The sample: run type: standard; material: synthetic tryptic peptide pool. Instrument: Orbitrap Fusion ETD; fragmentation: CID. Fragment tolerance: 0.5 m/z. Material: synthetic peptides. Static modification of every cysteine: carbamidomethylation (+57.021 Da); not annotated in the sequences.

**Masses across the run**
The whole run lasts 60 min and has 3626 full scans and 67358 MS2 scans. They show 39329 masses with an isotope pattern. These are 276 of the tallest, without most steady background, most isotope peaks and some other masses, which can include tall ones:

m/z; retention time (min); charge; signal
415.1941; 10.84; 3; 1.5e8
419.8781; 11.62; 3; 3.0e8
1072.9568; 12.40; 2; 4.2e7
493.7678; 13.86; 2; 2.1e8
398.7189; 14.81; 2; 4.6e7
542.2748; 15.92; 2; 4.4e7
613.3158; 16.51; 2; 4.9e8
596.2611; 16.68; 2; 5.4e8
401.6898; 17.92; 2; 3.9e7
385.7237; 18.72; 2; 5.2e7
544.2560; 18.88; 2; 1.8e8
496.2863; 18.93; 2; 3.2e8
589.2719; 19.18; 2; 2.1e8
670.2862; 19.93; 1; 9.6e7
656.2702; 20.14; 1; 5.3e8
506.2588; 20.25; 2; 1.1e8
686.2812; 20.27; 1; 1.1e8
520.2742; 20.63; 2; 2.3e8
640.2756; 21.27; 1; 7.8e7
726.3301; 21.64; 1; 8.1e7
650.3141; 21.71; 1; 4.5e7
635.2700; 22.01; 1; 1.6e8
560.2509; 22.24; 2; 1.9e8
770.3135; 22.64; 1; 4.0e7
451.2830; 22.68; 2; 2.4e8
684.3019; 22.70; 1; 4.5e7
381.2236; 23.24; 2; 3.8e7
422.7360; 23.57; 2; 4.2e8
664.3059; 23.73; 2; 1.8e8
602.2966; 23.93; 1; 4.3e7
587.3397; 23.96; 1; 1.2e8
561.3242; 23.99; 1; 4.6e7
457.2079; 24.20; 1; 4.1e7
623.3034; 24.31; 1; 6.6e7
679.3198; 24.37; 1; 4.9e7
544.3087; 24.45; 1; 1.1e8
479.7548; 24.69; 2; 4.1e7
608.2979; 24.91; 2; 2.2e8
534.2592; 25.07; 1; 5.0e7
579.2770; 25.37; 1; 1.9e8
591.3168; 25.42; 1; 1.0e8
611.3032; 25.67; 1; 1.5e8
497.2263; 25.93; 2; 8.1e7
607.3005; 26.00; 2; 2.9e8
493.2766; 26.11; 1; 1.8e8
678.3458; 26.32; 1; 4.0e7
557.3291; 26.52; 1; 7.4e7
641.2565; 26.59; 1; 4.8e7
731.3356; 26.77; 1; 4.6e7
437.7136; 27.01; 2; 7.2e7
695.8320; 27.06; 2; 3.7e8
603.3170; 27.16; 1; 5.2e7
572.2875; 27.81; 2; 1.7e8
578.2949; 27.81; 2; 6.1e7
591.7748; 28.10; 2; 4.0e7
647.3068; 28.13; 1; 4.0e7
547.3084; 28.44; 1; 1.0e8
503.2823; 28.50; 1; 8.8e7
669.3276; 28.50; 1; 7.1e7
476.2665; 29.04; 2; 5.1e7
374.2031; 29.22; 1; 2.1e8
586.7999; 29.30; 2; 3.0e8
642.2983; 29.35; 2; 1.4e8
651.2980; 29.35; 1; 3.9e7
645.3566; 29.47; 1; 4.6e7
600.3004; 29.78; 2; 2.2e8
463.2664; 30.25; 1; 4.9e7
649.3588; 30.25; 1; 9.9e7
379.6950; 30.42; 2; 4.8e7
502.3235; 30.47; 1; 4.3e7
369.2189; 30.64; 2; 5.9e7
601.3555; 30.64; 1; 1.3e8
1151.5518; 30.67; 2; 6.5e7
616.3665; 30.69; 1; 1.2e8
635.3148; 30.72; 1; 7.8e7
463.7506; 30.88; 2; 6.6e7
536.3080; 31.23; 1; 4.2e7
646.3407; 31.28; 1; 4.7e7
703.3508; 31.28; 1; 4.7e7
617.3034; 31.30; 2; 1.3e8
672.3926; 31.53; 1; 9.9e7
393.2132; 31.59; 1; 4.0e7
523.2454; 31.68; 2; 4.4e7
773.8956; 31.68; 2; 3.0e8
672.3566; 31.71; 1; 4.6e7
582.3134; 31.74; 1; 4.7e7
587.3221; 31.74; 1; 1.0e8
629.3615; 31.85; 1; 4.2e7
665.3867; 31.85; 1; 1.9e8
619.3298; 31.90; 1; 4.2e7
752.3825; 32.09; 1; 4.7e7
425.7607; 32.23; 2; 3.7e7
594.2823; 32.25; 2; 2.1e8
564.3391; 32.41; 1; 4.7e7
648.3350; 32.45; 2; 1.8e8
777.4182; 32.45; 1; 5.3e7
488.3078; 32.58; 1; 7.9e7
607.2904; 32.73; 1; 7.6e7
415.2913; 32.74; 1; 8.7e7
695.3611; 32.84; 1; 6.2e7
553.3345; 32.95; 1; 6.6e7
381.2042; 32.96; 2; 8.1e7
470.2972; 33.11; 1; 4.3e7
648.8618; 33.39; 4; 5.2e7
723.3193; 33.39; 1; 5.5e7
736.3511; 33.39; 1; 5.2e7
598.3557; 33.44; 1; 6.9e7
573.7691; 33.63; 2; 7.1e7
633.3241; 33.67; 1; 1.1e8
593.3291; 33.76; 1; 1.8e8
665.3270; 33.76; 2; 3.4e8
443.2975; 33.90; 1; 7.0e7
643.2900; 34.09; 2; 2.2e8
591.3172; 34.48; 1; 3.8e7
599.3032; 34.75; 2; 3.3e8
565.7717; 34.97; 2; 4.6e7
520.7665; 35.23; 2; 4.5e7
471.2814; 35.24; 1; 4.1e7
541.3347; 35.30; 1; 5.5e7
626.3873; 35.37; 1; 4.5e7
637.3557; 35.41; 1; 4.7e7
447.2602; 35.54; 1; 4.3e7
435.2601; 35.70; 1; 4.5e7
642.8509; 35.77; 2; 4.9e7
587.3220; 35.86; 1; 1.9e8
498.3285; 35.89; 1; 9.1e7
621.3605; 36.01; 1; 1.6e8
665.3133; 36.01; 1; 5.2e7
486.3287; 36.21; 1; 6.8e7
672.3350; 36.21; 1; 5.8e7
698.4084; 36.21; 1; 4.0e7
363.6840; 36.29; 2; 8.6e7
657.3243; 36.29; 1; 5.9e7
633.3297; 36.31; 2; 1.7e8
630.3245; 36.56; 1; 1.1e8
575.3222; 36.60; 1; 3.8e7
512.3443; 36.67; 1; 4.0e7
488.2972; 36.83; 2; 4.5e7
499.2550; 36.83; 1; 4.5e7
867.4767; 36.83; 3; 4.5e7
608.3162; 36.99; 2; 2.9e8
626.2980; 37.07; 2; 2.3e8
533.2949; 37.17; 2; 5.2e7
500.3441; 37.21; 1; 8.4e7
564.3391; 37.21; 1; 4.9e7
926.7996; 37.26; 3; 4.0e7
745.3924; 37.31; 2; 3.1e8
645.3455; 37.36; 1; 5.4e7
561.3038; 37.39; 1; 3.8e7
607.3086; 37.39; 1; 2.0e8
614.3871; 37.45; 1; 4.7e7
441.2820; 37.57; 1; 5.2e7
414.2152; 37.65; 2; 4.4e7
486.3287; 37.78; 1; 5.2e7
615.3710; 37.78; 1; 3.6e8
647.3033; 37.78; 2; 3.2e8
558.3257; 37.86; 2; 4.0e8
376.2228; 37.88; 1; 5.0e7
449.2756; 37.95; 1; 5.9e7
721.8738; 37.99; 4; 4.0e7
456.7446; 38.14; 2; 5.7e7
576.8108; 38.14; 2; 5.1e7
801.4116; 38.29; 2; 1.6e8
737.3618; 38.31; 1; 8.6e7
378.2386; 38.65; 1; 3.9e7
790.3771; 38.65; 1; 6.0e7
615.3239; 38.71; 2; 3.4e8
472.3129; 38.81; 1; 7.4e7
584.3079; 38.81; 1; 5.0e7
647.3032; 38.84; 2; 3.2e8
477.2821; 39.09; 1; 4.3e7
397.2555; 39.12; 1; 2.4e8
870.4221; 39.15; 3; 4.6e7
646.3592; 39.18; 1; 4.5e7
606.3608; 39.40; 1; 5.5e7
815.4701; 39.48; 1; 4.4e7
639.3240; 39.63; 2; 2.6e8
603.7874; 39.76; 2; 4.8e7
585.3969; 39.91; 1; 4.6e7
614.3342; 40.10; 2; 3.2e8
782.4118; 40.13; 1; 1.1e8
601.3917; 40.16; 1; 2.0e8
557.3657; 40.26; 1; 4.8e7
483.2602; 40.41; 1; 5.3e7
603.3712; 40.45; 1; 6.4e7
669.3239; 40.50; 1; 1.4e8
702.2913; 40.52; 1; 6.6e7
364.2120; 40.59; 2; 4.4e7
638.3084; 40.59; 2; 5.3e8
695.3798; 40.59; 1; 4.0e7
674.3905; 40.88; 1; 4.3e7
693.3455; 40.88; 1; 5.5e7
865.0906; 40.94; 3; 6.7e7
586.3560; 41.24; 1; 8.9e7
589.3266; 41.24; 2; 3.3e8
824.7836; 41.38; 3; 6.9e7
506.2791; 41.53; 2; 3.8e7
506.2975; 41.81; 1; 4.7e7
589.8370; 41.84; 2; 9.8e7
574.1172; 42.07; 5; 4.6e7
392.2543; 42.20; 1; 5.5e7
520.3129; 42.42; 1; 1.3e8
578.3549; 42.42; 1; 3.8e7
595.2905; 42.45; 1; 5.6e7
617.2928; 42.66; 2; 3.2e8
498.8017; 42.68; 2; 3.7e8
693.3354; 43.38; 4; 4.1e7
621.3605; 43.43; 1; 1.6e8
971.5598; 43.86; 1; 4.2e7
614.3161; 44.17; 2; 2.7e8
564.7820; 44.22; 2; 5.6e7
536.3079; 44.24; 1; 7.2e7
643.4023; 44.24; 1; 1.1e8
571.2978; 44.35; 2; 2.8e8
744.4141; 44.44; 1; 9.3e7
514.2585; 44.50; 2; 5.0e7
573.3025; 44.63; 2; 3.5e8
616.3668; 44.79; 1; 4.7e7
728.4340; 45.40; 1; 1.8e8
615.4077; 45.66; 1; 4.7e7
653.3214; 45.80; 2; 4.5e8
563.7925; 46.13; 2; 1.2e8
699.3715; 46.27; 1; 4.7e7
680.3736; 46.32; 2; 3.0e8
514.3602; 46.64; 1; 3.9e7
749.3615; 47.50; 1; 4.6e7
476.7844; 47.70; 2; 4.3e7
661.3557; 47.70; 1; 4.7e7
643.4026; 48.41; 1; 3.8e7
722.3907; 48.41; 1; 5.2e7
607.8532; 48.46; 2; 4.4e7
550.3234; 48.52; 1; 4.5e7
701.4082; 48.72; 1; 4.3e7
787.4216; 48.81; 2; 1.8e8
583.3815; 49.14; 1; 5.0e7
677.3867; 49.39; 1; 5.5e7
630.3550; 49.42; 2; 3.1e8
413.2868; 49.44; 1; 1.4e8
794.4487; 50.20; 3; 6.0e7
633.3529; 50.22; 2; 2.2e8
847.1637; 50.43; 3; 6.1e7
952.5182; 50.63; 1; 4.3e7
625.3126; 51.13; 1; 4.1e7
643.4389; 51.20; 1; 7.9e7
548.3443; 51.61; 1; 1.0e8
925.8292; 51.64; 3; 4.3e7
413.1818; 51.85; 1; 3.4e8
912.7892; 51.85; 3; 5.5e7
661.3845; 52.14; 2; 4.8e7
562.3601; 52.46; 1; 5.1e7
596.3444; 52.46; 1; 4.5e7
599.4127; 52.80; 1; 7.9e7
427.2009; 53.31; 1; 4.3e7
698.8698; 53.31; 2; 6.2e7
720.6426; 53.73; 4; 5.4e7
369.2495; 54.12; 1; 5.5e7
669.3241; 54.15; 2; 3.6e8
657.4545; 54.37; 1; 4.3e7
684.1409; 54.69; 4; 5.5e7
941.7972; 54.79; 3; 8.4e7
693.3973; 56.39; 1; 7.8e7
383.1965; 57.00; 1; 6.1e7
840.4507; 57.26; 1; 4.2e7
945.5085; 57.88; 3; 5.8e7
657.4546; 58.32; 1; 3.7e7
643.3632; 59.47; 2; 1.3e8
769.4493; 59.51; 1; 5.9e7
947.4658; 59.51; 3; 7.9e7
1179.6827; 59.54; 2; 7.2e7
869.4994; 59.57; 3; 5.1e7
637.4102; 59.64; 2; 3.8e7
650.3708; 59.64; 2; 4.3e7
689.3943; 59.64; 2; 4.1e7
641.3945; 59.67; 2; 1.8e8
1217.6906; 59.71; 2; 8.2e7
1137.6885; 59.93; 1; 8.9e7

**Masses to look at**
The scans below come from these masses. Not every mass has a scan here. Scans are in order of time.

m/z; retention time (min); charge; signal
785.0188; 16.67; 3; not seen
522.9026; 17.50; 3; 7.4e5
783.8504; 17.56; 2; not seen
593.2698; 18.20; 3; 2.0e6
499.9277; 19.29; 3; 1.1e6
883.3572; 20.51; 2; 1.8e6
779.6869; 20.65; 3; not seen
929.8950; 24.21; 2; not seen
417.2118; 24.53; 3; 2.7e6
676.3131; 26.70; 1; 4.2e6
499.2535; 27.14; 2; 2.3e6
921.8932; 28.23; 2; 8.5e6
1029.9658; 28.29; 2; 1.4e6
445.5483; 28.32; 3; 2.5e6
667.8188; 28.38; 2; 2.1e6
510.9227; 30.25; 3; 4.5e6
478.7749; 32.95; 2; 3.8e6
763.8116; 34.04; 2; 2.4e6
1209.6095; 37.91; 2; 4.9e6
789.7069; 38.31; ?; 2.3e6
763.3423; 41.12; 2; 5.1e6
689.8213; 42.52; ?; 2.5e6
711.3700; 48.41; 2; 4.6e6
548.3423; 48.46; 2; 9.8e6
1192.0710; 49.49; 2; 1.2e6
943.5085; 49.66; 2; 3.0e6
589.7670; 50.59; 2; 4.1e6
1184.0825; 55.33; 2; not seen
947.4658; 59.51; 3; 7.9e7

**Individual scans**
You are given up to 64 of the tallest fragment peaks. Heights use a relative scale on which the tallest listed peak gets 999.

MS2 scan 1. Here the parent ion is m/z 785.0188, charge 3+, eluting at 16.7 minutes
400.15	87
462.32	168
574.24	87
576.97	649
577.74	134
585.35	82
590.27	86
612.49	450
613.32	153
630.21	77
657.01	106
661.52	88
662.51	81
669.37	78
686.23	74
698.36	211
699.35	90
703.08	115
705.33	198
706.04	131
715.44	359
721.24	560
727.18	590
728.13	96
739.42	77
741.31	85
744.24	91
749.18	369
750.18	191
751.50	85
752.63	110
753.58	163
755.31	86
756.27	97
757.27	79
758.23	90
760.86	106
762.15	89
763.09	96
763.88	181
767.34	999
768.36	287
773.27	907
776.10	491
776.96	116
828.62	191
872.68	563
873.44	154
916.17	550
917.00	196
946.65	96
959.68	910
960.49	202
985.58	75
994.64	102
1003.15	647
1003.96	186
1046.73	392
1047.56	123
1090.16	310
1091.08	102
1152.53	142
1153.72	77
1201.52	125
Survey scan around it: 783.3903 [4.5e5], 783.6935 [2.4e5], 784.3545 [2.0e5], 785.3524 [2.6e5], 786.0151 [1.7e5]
Peptide: SSSSSSSCSSSVAPSQHLQPM(ox)AK, probability 0.99
Marked peaks: 462.32 -> y_4; 590.27 -> y_5; 1152.53 -> y_10; 576.97 -> y_10++; 612.49 -> y_11++; 705.33 -> y_13++; 749.18 -> y_14++; 872.68 -> y_16++; 916.17 -> y_17++; 959.68 -> y_18++; 1003.15 -> y_19++; 669.37 -> y_19+++; 1046.73 -> y_20++; 1090.16 -> y_21++; 727.18 -> y_21+++; 756.27 -> y_22+++; 1201.52 -> b_13; 946.65 -> b_19++; 686.23 -> y_6-NH3; 1153.72 -> y_10 M+1

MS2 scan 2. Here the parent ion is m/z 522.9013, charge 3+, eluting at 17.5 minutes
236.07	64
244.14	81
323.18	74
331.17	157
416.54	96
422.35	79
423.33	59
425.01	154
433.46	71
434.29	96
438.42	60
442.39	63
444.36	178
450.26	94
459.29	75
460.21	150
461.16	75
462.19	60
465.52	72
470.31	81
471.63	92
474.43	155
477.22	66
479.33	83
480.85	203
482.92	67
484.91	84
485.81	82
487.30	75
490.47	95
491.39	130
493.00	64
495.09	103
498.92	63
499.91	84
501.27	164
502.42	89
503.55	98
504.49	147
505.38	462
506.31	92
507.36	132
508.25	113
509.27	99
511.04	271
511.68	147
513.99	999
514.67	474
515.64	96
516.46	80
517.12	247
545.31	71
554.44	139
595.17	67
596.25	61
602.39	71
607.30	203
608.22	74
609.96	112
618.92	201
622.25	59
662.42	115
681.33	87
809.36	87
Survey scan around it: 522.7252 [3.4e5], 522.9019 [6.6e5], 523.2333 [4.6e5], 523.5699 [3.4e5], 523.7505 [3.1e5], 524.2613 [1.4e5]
Peptide: KGEDATDDQFESPK, probability 0.99
Marked peaks: 244.14 -> y_2; 331.17 -> y_3; 460.21 -> y_4; 607.30 -> y_5; 501.27 -> b_5; 602.39 -> b_6; 480.85 -> b_9++; 554.44 -> b_10++; 618.92 -> b_11++; 662.42 -> b_12++; 517.12 -> p-H2O+++; 608.22 -> y_5 M+1

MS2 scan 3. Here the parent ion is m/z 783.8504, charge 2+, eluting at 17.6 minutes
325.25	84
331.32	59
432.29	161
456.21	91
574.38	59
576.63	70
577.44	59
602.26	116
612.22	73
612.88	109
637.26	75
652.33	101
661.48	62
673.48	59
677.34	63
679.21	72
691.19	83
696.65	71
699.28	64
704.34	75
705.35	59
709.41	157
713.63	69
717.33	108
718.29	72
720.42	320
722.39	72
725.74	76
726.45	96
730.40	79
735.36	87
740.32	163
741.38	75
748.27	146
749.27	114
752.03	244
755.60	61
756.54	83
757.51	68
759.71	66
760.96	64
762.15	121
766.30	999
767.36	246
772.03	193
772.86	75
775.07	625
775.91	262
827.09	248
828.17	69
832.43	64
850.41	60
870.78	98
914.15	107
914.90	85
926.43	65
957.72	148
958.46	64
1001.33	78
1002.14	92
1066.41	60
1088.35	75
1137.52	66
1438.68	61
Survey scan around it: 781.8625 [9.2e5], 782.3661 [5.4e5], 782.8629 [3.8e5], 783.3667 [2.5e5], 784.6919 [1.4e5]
Peptide: KGEDATDDQFESPK, probability 0.90
Marked peaks: 331.32 -> y_3; 735.36 -> y_6; 850.41 -> y_7; 1066.41 -> y_9; 1137.52 -> y_10; 691.19 -> y_12++; 1438.68 -> y_13; 602.26 -> b_6; 717.33 -> b_7; 699.28 -> b_7-H2O; 574.38 -> a_6; 775.07 -> p-H2O++

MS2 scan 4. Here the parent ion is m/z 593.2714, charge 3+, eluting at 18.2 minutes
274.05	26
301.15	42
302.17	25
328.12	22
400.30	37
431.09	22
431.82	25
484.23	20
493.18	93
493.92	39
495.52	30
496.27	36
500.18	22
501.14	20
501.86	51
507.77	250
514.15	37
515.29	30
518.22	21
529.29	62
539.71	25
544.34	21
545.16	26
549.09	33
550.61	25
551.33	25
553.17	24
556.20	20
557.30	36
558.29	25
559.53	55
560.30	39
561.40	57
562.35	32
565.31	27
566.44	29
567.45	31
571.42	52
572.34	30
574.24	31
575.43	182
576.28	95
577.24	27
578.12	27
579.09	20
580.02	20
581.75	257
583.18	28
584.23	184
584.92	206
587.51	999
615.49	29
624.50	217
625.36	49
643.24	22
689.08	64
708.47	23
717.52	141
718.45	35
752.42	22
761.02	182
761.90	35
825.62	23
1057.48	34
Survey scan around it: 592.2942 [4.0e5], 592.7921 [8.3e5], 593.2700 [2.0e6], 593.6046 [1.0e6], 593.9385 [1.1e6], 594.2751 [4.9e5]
Peptide: QESGEEQEFAQDPRK, probability 0.99
Marked peaks: 400.30 -> y_3; 624.50 -> y_10++; 717.52 -> y_12++; 761.02 -> y_13++; 507.77 -> y_13+++; 587.51 -> p-H2O+++

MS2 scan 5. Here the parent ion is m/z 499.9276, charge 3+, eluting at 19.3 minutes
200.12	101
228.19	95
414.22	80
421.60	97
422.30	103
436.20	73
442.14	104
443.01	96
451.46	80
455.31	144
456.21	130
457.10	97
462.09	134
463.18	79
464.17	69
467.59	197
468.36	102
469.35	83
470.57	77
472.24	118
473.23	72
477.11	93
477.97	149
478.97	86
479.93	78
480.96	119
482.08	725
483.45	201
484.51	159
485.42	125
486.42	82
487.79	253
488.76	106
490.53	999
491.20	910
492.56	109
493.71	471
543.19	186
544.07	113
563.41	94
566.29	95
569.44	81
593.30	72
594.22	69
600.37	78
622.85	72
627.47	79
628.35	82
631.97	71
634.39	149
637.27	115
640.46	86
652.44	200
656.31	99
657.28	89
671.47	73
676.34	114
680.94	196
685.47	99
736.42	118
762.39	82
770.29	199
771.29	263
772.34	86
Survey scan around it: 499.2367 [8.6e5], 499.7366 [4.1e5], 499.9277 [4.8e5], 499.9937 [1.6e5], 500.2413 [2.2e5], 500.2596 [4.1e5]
Peptide: HGPPTFVKDSAVDK, probability 0.99
Marked peaks: 634.39 -> y_6; 762.39 -> y_7; 652.44 -> y_12++; 680.94 -> y_13++; 637.27 -> b_6; 736.42 -> b_7; 490.53 -> b_9++; 569.44 -> b_11++; 676.34 -> b_13++; 414.22 -> y_4-H2O; 472.24 -> b_5-H2O

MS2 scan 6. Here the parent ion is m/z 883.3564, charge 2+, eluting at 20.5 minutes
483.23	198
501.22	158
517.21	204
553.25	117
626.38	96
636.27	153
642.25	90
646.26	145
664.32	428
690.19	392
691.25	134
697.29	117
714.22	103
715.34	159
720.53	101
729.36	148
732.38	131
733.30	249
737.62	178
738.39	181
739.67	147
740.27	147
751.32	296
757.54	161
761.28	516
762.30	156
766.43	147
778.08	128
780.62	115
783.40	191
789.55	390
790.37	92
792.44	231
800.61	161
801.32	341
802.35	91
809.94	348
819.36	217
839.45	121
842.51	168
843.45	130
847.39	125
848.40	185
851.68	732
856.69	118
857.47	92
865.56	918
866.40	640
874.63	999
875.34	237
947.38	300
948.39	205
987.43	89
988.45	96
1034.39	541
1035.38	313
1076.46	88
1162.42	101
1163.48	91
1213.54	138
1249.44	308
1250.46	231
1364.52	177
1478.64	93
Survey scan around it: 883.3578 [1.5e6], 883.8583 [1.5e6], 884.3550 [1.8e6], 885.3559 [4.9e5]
Peptide: TSVNDSQSWAHNM(ox)GSE, probability 0.99
Marked peaks: 553.25 -> y_5; 690.19 -> y_6; 761.28 -> y_7; 947.38 -> y_8; 1034.39 -> y_9; 1162.42 -> y_10; 1249.44 -> y_11; 1364.52 -> y_12; 1478.64 -> y_13; 789.55 -> y_14++; 517.21 -> b_5; 732.38 -> b_7; 819.36 -> b_8; 1076.46 -> b_10; 1213.54 -> b_11; 664.32 -> b_12++; 766.43 -> b_14++; 809.94 -> b_15++; 714.22 -> b_7-H2O; 715.34 -> b_7-NH3; 801.32 -> b_8-H2O; 987.43 -> b_9-H2O; 988.45 -> b_9-NH3; 874.63 -> p-H2O++; 691.25 -> y_6 M+1; 762.30 -> y_7 M+1; 948.39 -> y_8 M+1; 1035.38 -> y_9 M+1; 1163.48 -> y_10 M+1; 1250.46 -> y_11 M+1

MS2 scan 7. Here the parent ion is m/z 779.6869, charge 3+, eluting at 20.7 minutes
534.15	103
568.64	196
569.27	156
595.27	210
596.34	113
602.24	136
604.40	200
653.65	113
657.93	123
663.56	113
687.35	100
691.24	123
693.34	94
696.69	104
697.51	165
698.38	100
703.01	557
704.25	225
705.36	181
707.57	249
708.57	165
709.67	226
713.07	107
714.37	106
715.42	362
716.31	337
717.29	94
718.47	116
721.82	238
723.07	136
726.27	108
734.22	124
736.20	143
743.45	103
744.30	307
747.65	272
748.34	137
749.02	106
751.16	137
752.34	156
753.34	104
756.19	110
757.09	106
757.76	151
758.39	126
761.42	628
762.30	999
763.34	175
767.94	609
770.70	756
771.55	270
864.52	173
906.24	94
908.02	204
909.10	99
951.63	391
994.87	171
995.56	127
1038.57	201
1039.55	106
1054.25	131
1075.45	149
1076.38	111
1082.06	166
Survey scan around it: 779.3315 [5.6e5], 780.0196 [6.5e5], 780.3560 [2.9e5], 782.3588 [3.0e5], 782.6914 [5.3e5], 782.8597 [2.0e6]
Compared with scan 1, this peptide measures about 16.00 Da lighter. Moved by the same mass, divided by the ion's charge: that scan's y_11++ to 604.40, y_13++ to 697.51, y_16++ to 864.52, y_17++ to 908.02, y_18++ to 951.63.
Peptide: SSSSSSSCSSSVAPSQHLQPMAK, probability 0.99
Marked peaks: 687.35 -> y_6; 604.40 -> y_11++; 697.51 -> y_13++; 864.52 -> y_16++; 908.02 -> y_17++; 951.63 -> y_18++; 1038.57 -> y_20++; 1082.06 -> y_21++; 693.34 -> b_15++; 994.87 -> y_19++ or b_20++

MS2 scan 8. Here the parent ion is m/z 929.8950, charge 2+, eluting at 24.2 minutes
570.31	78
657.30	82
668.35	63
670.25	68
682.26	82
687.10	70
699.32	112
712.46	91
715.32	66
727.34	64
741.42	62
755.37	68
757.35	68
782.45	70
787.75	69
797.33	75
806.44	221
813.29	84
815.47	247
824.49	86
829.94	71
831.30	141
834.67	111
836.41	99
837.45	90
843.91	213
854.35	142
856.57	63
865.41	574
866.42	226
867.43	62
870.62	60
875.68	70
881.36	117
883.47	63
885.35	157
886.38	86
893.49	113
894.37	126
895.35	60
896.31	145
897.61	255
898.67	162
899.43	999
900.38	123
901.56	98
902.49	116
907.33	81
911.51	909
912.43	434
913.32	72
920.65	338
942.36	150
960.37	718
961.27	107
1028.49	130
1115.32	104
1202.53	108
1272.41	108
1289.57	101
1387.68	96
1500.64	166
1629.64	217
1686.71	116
Peptide: GHM(ox)DLSSSEPSQDIEGPG, probability 0.99
Marked peaks: 715.32 -> y_7; 899.43 -> y_9; 1028.49 -> y_10; 1202.53 -> y_12; 1289.57 -> y_13; 570.31 -> b_5; 657.30 -> b_6; 831.30 -> b_8; 960.37 -> b_9; 1387.68 -> b_13; 1500.64 -> b_14; 1629.64 -> b_15; 815.47 -> b_15++; 1686.71 -> b_16; 843.91 -> b_16++; 881.36 -> y_9-H2O; 727.34 -> b_7-NH3; 813.29 -> b_8-H2O; 942.36 -> b_9-H2O; 920.65 -> p-H2O++; 900.38 -> y_9 M+1; 961.27 -> b_9 M+1

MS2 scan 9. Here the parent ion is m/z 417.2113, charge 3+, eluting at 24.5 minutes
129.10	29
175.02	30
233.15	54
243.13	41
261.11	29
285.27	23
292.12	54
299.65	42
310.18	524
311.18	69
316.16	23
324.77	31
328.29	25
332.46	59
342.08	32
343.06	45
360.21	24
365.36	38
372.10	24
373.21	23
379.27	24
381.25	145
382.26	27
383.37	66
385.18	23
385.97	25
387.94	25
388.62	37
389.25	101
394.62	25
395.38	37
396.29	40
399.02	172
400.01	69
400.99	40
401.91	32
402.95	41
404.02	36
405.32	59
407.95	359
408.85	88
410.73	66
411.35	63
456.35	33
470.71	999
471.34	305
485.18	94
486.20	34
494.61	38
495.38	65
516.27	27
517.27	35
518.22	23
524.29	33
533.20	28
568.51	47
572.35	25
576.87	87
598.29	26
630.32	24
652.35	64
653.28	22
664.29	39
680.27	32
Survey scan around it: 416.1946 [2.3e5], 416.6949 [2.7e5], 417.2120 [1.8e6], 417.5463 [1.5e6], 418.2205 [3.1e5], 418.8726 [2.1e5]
Peptide: PYSHLGGIDYK, probability 0.99
Marked peaks: 310.18 -> y_2; 652.35 -> y_6; 576.87 -> y_10++; 261.11 -> b_2; 485.18 -> b_4; 598.29 -> b_5; 470.71 -> b_9++; 486.20 -> b_4 M+1; 653.28 -> y_6 M+1

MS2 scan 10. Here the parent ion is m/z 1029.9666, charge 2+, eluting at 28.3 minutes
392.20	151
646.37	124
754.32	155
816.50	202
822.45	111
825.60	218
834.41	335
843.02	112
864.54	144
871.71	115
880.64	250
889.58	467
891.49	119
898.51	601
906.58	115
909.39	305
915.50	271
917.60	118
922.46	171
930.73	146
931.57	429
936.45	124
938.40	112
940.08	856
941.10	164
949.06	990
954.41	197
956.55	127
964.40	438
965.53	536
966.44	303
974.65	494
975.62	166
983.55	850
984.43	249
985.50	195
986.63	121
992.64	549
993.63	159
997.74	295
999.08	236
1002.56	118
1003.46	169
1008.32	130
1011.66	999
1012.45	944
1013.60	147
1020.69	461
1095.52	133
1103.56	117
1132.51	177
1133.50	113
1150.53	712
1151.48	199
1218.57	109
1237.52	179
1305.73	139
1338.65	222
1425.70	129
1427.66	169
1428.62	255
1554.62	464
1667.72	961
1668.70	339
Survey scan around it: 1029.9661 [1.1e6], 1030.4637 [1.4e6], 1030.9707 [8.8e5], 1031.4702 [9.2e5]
Peptide: NDTGNDHPISVSTSEIQTSG, probability 0.99
Marked peaks: 392.20 -> y_4; 822.45 -> y_8; 909.39 -> y_9; 1008.32 -> y_10; 1095.52 -> y_11; 1305.73 -> y_13; 915.50 -> y_18++; 754.32 -> b_7; 964.40 -> b_9; 1150.53 -> b_11; 1237.52 -> b_12; 1338.65 -> b_13; 1554.62 -> b_15; 1667.72 -> b_16; 898.51 -> b_17++; 949.06 -> b_18++; 992.64 -> b_19++; 906.58 -> y_18-H2O++; 1132.51 -> b_11-H2O; 936.45 -> a_9; 834.41 -> b_16++ or b_8-NH3; 1425.70 -> b_14 or y_14-NH3; 1020.69 -> p-H2O++; 1151.48 -> b_11 M+1; 1668.70 -> b_16 M+1

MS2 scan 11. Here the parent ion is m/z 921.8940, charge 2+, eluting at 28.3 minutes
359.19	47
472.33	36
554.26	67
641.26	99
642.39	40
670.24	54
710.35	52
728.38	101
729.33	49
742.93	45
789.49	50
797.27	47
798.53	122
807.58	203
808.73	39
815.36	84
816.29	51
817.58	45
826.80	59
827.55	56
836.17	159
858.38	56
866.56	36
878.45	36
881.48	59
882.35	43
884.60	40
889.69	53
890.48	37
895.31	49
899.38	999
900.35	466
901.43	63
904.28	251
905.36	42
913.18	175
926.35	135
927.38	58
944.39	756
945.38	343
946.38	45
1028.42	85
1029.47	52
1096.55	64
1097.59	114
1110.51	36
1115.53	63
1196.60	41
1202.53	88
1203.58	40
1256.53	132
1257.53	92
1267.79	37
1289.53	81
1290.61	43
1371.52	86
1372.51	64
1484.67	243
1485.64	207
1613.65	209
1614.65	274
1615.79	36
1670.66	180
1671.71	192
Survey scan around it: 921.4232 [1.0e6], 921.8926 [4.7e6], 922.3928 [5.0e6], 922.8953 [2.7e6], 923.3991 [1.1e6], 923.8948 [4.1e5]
Compared with scan 8, the neutral mass is about 16.00 Da lighter. Recurring here: scan 8's y_9, y_10, y_12 and y_13. Moved by the same mass: that scan's b_5 to 554.26, b_6 to 641.26, b_8 to 815.36, b_9 to 944.39, b_13 to 1371.52.
Peptide: GHMDLSSSEPSQDIEGPG, probability 0.99
Marked peaks: 359.19 -> y_4; 472.33 -> y_5; 899.38 -> y_9; 1028.42 -> y_10; 1115.53 -> y_11; 1202.53 -> y_12; 1289.53 -> y_13; 554.26 -> b_5; 641.26 -> b_6; 728.38 -> b_7; 815.36 -> b_8; 944.39 -> b_9; 1256.53 -> b_12; 1371.52 -> b_13; 1484.67 -> b_14; 1613.65 -> b_15; 807.58 -> b_15++; 1670.66 -> b_16; 881.48 -> y_9-H2O; 710.35 -> b_7-H2O; 797.27 -> b_8-H2O; 926.35 -> b_9-H2O; 1110.51 -> b_11-H2O; 798.53 -> b_15-H2O++; 913.18 -> p-H2O++; 642.39 -> b_6 M+1; 729.33 -> b_7 M+1; 816.29 -> b_8 M+1; 900.35 -> y_9 M+1; 945.38 -> b_9 M+1; 1029.47 -> y_10 M+1; 1203.58 -> y_12 M+1; 1257.53 -> b_12 M+1; 1290.61 -> y_13 M+1; 1372.51 -> b_13 M+1; 1485.64 -> b_14 M+1; 1671.71 -> b_16 M+1

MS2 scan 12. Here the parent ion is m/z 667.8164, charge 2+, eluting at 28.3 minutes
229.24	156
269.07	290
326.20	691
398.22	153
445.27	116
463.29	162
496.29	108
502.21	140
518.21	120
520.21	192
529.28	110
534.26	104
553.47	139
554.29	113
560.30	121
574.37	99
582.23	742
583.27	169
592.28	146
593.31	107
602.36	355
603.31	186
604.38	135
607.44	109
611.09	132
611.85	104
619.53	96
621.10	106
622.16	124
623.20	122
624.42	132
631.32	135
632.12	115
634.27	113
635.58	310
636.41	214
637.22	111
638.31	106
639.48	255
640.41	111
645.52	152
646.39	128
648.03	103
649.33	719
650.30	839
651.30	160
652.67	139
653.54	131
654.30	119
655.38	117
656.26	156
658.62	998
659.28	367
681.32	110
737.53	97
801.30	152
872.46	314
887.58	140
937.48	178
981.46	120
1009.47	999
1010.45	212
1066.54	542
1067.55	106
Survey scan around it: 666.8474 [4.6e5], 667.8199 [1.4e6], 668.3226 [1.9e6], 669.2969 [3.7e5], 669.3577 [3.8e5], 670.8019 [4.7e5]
Peptide: MHEQQFAHPPL, probability 0.99
Marked peaks: 229.24 -> y_2; 326.20 -> y_3; 463.29 -> y_4; 534.26 -> y_5; 681.32 -> y_6; 937.48 -> y_8; 1066.54 -> y_9; 269.07 -> b_2; 398.22 -> b_3; 801.30 -> b_6; 872.46 -> b_7; 1009.47 -> b_8; 445.27 -> y_4-H2O; 981.46 -> a_8; 602.36 -> y_10++ or b_10++; 658.62 -> p-H2O++; 1010.45 -> b_8 M+1; 1067.55 -> y_9 M+1

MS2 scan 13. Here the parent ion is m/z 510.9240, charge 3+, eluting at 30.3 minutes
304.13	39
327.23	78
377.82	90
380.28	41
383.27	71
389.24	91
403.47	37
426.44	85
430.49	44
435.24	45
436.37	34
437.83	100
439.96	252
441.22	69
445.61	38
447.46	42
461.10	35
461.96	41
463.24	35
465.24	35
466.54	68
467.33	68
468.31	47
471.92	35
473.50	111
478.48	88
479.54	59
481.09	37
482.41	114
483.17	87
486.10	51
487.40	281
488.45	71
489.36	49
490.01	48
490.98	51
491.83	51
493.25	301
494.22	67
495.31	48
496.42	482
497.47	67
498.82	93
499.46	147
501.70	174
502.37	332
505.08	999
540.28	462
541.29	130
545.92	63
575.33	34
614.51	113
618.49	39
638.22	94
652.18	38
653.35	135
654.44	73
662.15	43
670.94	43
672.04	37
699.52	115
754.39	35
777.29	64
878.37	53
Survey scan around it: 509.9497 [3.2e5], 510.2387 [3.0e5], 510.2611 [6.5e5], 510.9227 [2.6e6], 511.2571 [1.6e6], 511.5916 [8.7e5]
Peptide: TTHAPPGDTLVHLGD, probability 0.99
Marked peaks: 304.13 -> y_3; 441.22 -> y_4; 540.28 -> y_5; 653.35 -> y_6; 754.39 -> y_7; 377.82 -> y_7++; 435.24 -> y_8++; 777.29 -> b_8; 389.24 -> b_8++; 878.37 -> b_9; 439.96 -> b_9++; 496.42 -> b_10++; 614.51 -> b_12++; 699.52 -> b_14++; 426.44 -> y_8-H2O++; 487.40 -> b_10-H2O++; 505.08 -> p-H2O+++; 541.29 -> y_5 M+1; 654.44 -> y_6 M+1

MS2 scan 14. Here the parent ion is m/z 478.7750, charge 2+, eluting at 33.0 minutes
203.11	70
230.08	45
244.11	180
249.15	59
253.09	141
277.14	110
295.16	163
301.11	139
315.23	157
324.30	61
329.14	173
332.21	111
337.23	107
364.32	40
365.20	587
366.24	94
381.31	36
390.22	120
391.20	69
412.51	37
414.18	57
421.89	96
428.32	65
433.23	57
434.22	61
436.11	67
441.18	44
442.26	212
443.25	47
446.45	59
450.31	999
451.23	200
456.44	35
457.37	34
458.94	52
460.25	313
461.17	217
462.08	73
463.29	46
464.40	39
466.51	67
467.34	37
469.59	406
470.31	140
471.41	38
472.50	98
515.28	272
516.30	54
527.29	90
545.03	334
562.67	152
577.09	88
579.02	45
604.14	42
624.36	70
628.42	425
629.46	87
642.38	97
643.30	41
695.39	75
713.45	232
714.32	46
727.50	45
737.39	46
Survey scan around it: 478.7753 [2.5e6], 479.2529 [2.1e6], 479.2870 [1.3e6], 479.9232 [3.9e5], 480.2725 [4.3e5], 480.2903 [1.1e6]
Peptide: GGDVLSLAPK, probability 0.99
Marked peaks: 244.11 -> y_2; 315.23 -> y_3; 428.32 -> y_4; 515.28 -> y_5; 628.42 -> y_6; 727.50 -> y_7; 421.89 -> y_8++; 450.31 -> y_9++; 230.08 -> b_3; 329.14 -> b_4; 442.26 -> b_5; 642.38 -> b_7; 713.45 -> b_8; 624.36 -> b_7-H2O; 695.39 -> b_8-H2O; 301.11 -> a_4; 469.59 -> p-H2O++; 443.25 -> b_5 M+1; 516.30 -> y_5 M+1; 629.46 -> y_6 M+1; 643.30 -> b_7 M+1; 714.32 -> b_8 M+1

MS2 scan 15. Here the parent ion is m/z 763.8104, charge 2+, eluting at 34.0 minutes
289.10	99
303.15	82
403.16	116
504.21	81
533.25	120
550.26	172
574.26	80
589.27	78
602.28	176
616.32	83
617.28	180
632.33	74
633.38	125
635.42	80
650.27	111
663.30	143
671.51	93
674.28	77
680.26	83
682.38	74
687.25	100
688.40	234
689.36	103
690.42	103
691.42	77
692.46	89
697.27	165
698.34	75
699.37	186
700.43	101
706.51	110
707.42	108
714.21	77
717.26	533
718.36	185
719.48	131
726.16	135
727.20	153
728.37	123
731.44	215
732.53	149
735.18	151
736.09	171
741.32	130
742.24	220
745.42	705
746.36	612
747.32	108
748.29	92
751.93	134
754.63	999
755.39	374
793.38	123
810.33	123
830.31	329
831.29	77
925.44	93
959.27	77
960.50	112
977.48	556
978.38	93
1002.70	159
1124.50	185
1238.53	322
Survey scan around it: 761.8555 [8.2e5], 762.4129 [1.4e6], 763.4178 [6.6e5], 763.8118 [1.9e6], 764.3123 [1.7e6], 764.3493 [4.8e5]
Peptide: CQNFFIDSCAAHG, probability 0.99
Marked peaks: 602.28 -> y_6; 717.26 -> y_7; 830.31 -> y_8; 977.48 -> y_9; 1124.50 -> y_10; 1238.53 -> y_11; 289.10 -> b_2; 403.16 -> b_3; 550.26 -> b_4; 697.27 -> b_5; 810.33 -> b_6; 925.44 -> b_7; 959.27 -> y_9-H2O; 533.25 -> b_4-NH3; 680.26 -> b_5-NH3; 793.38 -> b_6-NH3; 754.63 -> p-H2O++; 698.34 -> b_5 M+1; 718.36 -> y_7 M+1; 831.29 -> y_8 M+1; 978.38 -> y_9 M+1

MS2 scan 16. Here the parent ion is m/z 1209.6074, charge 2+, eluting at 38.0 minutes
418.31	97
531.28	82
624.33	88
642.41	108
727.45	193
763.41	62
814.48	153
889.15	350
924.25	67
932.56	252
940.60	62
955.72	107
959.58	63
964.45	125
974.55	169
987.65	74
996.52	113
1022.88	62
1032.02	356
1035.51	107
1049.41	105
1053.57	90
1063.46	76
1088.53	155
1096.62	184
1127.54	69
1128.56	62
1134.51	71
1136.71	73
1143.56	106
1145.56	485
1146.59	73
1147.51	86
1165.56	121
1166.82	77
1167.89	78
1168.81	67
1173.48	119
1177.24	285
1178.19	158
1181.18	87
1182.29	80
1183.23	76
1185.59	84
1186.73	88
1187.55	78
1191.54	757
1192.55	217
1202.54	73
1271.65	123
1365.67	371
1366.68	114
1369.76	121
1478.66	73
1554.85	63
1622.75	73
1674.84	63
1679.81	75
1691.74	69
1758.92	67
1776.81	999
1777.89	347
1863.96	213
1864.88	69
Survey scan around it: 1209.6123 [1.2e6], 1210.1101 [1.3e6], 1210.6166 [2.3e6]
Peptide: LLEAGASPGGSIYNNCSPVLTAAR, probability 0.99
Marked peaks: 418.31 -> y_4; 531.28 -> y_5; 727.45 -> y_7; 814.48 -> y_8; 974.55 -> y_9; 1088.53 -> y_10; 1202.54 -> y_11; 1365.67 -> y_12; 1478.66 -> y_13; 1622.75 -> y_15; 1679.81 -> y_16; 1776.81 -> y_17; 889.15 -> y_17++; 1863.96 -> y_18; 932.56 -> y_18++; 996.52 -> y_20++; 1032.02 -> y_21++; 1096.62 -> y_22++; 642.41 -> b_7; 940.60 -> b_11; 1053.57 -> b_12; 1691.74 -> b_17; 1185.59 -> y_11-NH3; 1758.92 -> y_17-H2O; 987.65 -> y_20-H2O++; 624.33 -> b_7-H2O; 1035.51 -> b_12-H2O; 1674.84 -> b_17-NH3; 1366.68 -> y_12 M+1; 1777.89 -> y_17 M+1; 1864.88 -> y_18 M+1

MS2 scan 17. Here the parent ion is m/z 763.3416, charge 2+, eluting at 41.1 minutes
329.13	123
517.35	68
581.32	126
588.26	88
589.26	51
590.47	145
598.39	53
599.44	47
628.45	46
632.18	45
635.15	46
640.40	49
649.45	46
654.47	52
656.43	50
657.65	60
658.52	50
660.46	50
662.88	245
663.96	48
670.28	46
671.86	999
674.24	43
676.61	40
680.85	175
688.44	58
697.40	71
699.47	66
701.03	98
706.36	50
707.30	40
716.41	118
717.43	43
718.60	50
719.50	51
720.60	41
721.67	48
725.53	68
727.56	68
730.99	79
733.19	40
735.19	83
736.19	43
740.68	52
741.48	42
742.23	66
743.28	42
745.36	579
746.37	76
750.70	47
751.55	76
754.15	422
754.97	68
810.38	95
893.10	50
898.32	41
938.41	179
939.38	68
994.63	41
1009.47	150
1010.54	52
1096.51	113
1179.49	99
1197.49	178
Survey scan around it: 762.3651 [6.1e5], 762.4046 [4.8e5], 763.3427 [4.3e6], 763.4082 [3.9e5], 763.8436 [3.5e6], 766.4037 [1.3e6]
Peptide: HESLDDLQASTYF, probability 0.99
Marked peaks: 329.13 -> y_2; 517.35 -> y_4; 588.26 -> y_5; 716.41 -> y_6; 697.40 -> b_6; 810.38 -> b_7; 938.41 -> b_8; 1009.47 -> b_9; 1096.51 -> b_10; 1197.49 -> b_11; 680.85 -> b_12++; 1179.49 -> b_11-H2O; 590.47 -> b_11-H2O++; 671.86 -> b_12-H2O++; 754.15 -> p-H2O++; 717.43 -> y_6 M+1; 939.38 -> b_8 M+1; 1010.54 -> b_9 M+1

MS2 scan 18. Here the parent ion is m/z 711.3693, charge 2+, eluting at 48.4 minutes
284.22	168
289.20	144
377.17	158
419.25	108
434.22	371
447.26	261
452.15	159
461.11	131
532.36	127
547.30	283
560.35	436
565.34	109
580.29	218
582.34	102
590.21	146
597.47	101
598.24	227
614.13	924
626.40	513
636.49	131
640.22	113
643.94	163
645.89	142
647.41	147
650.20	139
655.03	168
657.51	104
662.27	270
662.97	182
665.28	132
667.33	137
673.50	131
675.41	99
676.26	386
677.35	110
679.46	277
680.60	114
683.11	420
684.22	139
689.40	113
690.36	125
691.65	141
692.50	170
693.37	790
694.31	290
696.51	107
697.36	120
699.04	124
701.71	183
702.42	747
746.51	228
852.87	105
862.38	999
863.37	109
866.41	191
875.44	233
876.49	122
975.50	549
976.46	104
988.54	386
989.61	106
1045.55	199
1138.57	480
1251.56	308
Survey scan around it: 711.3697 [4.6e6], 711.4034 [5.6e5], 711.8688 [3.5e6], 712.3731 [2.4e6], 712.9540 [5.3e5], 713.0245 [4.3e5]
Peptide: AVLYIWELGDDK, probability 0.99
Marked peaks: 377.17 -> y_3; 434.22 -> y_4; 547.30 -> y_5; 676.26 -> y_6; 862.38 -> y_7; 975.50 -> y_8; 1138.57 -> y_9; 1251.56 -> y_10; 626.40 -> y_10++; 284.22 -> b_3; 447.26 -> b_4; 560.35 -> b_5; 746.51 -> b_6; 875.44 -> b_7; 988.54 -> b_8; 1045.55 -> b_9; 419.25 -> a_4; 532.36 -> a_5; 702.42 -> p-H2O++; 677.35 -> y_6 M+1; 863.37 -> y_7 M+1; 876.49 -> b_7 M+1; 976.46 -> y_8 M+1; 989.61 -> b_8 M+1

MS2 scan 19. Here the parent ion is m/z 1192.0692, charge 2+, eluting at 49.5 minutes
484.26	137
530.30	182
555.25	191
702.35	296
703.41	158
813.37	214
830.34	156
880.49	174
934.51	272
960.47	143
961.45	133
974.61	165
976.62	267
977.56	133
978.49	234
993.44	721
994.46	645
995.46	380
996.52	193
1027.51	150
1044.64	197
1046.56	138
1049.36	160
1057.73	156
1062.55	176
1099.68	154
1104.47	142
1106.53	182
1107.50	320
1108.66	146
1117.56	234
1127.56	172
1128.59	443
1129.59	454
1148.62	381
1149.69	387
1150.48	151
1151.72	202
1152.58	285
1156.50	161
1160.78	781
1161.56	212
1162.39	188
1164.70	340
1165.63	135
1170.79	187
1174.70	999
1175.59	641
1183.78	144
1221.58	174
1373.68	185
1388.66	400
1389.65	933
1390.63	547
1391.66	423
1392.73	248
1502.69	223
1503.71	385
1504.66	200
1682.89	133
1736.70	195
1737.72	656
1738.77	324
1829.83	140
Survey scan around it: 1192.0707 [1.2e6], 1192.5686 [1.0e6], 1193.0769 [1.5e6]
Peptide: VGLYTISM(ox)NPANIYQFAVGGHD, probability 0.90
Marked peaks: 484.26 -> y_5; 555.25 -> y_6; 702.35 -> y_7; 830.34 -> y_8; 993.44 -> y_9; 1106.53 -> y_10; 1388.66 -> y_13; 1502.69 -> y_14; 1736.70 -> y_16; 1057.73 -> y_19++; 813.37 -> y_8-NH3; 978.49 -> b_9-NH3; 1373.68 -> b_13-NH3; 703.41 -> y_7 M+1

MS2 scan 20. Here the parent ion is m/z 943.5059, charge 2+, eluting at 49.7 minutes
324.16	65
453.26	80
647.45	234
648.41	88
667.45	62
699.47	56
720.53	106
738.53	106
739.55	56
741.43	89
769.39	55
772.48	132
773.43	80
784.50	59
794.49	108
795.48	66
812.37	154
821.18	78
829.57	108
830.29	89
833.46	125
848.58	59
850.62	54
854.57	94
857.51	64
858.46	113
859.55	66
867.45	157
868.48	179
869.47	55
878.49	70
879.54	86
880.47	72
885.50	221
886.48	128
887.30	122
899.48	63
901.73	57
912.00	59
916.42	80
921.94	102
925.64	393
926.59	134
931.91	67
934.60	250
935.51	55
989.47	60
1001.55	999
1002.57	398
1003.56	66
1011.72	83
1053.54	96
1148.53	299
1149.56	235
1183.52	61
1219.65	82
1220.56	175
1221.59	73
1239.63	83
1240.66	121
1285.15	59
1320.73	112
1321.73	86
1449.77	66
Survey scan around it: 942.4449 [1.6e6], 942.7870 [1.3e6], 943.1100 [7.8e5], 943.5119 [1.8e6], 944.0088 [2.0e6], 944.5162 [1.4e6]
Peptide: LPILETAFPAGEPHPSPL, probability 0.99
Marked peaks: 647.45 -> y_6; 833.46 -> y_8; 1001.55 -> y_10; 1148.53 -> y_11; 1219.65 -> y_12; 1320.73 -> y_13; 1449.77 -> y_14; 324.16 -> b_3; 667.45 -> b_6; 738.53 -> b_7; 885.50 -> b_8; 1053.54 -> b_10; 1239.63 -> b_12; 720.53 -> b_7-H2O; 867.45 -> b_8-H2O; 868.48 -> b_8-NH3; 857.51 -> a_8; 829.57 -> b_16++ or y_16-H2O++; 934.60 -> p-H2O++; 648.41 -> y_6 M+1; 739.55 -> b_7 M+1; 869.47 -> b_8-NH3 M+1; 1002.57 -> y_10 M+1; 1149.56 -> y_11 M+1; 1321.73 -> y_13 M+1

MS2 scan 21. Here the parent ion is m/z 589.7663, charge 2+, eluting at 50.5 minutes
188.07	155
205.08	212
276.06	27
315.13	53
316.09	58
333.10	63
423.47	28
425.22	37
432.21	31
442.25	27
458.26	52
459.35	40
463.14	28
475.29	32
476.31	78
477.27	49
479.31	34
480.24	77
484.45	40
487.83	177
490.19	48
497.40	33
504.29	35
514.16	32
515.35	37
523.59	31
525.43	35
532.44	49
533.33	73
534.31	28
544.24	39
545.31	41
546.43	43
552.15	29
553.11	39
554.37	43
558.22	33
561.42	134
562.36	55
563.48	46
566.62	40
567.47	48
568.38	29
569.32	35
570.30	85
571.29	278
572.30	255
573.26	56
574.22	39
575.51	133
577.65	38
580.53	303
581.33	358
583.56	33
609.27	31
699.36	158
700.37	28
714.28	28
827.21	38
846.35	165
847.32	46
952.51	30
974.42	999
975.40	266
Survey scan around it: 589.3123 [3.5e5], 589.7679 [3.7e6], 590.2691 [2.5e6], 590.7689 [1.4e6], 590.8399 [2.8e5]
Peptide: DIHGFEFQW, probability 0.99
Marked peaks: 205.08 -> y_1; 333.10 -> y_2; 480.24 -> y_3; 609.27 -> y_4; 570.30 -> b_5; 699.36 -> b_6; 846.35 -> b_7; 974.42 -> b_8; 487.83 -> b_8++; 188.07 -> y_1-NH3; 315.13 -> y_2-H2O; 316.09 -> y_2-NH3; 463.14 -> y_3-NH3; 552.15 -> b_5-H2O; 580.53 -> p-H2O++; 700.37 -> b_6 M+1; 847.32 -> b_7 M+1; 975.40 -> b_8 M+1

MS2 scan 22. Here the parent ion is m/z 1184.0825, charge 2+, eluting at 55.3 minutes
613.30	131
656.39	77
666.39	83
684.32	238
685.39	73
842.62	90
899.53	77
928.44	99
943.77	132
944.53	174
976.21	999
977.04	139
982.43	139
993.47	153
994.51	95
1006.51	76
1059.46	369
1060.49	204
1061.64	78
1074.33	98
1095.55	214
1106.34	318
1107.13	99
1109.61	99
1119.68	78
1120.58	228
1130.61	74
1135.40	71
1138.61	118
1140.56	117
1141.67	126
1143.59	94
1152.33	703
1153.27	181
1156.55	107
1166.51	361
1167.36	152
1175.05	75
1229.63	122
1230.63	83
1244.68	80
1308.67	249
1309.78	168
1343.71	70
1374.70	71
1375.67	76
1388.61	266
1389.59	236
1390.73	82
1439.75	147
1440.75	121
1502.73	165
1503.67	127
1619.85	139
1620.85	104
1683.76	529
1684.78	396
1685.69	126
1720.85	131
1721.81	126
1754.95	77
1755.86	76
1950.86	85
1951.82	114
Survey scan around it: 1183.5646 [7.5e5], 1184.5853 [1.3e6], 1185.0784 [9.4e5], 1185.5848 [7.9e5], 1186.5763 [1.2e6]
Peptide: VGLYTISMNPANIYQFAVGGHD, probability 0.35; QSSPGHDPAEHESPRAAKNVPR, probability 0.10
Marked peaks under the best match: 993.47 -> y_9; 1388.61 -> y_13; 1502.73 -> y_14; 1720.85 -> y_16; 1374.70 -> b_13; 684.32 -> y_7-H2O; 1059.46 -> b_10-NH3; 1130.61 -> b_11-NH3; 1244.68 -> b_12-NH3; 1119.68 -> a_11; 1106.34 -> y_10 or y_20++; 1175.05 -> p-H2O++; 685.39 -> y_7-H2O M+1; 994.51 -> y_9 M+1; 1060.49 -> b_10-NH3 M+1; 1375.67 -> b_13 M+1; 1389.59 -> y_13 M+1; 1503.67 -> y_14 M+1; 1721.81 -> y_16 M+1

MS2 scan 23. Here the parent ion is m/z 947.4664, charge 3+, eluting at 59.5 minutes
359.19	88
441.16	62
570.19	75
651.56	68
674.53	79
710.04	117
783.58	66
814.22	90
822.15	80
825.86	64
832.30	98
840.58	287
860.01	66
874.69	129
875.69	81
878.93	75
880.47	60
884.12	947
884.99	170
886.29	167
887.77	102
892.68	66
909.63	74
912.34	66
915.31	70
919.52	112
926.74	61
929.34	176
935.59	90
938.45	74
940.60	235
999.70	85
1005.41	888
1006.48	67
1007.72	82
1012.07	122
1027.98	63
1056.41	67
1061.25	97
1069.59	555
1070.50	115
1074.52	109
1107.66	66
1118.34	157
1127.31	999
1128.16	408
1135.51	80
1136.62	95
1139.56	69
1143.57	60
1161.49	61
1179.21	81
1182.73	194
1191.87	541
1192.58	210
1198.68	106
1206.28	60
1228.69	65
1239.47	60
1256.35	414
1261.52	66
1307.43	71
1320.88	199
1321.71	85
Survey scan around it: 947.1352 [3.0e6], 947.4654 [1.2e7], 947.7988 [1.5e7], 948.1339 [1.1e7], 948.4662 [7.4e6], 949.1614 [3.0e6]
Peptide: EAEEEDEELSNFAYLLASKLSLSPR, probability 0.99
Marked peaks: 359.19 -> y_3; 887.77 -> y_8; 674.53 -> y_12++; 710.04 -> y_13++; 840.58 -> y_15++; 884.12 -> y_16++; 1005.41 -> y_18++; 1069.59 -> y_19++; 1127.31 -> y_20++; 1191.87 -> y_21++; 1256.35 -> y_22++; 1320.88 -> y_23++; 832.30 -> b_7; 1074.52 -> b_9; 1161.49 -> b_10; 1118.34 -> y_20-H2O++; 1182.73 -> y_21-H2O++; 441.16 -> b_4-H2O; 570.19 -> b_5-H2O; 814.22 -> b_7-H2O; 1056.41 -> b_9-H2O; 1143.57 -> b_10-H2O; 1012.07 -> b_18-H2O++; 940.60 -> y_17++ or y_9-H2O

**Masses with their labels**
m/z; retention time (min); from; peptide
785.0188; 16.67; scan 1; SSSSSSSCSSSVAPSQHLQPM(ox)AK
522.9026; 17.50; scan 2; KGEDATDDQFESPK
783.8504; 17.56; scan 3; KGEDATDDQFESPK
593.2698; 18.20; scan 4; QESGEEQEFAQDPRK
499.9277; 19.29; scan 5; HGPPTFVKDSAVDK
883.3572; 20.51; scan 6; TSVNDSQSWAHNM(ox)GSE
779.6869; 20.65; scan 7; SSSSSSSCSSSVAPSQHLQPMAK
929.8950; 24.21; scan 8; GHM(ox)DLSSSEPSQDIEGPG
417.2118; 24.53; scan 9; PYSHLGGIDYK
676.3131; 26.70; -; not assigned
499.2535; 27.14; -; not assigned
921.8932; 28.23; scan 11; GHMDLSSSEPSQDIEGPG
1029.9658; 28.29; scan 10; NDTGNDHPISVSTSEIQTSG
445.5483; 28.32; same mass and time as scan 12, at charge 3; MHEQQFAHPPL
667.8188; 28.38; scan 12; MHEQQFAHPPL
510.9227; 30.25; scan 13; TTHAPPGDTLVHLGD
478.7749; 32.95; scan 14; GGDVLSLAPK
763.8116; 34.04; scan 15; CQNFFIDSCAAHG
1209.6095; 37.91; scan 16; LLEAGASPGGSIYNNCSPVLTAAR
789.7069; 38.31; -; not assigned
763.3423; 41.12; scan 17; HESLDDLQASTYF
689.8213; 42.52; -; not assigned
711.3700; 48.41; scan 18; AVLYIWELGDDK
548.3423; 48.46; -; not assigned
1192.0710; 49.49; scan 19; VGLYTISM(ox)NPANIYQFAVGGHD
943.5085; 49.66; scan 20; LPILETAFPAGEPHPSPL
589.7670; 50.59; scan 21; DIHGFEFQW
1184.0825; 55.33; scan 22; VGLYTISMNPANIYQFAVGGHD (only a guess)
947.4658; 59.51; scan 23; EAEEEDEELSNFAYLLASKLSLSPR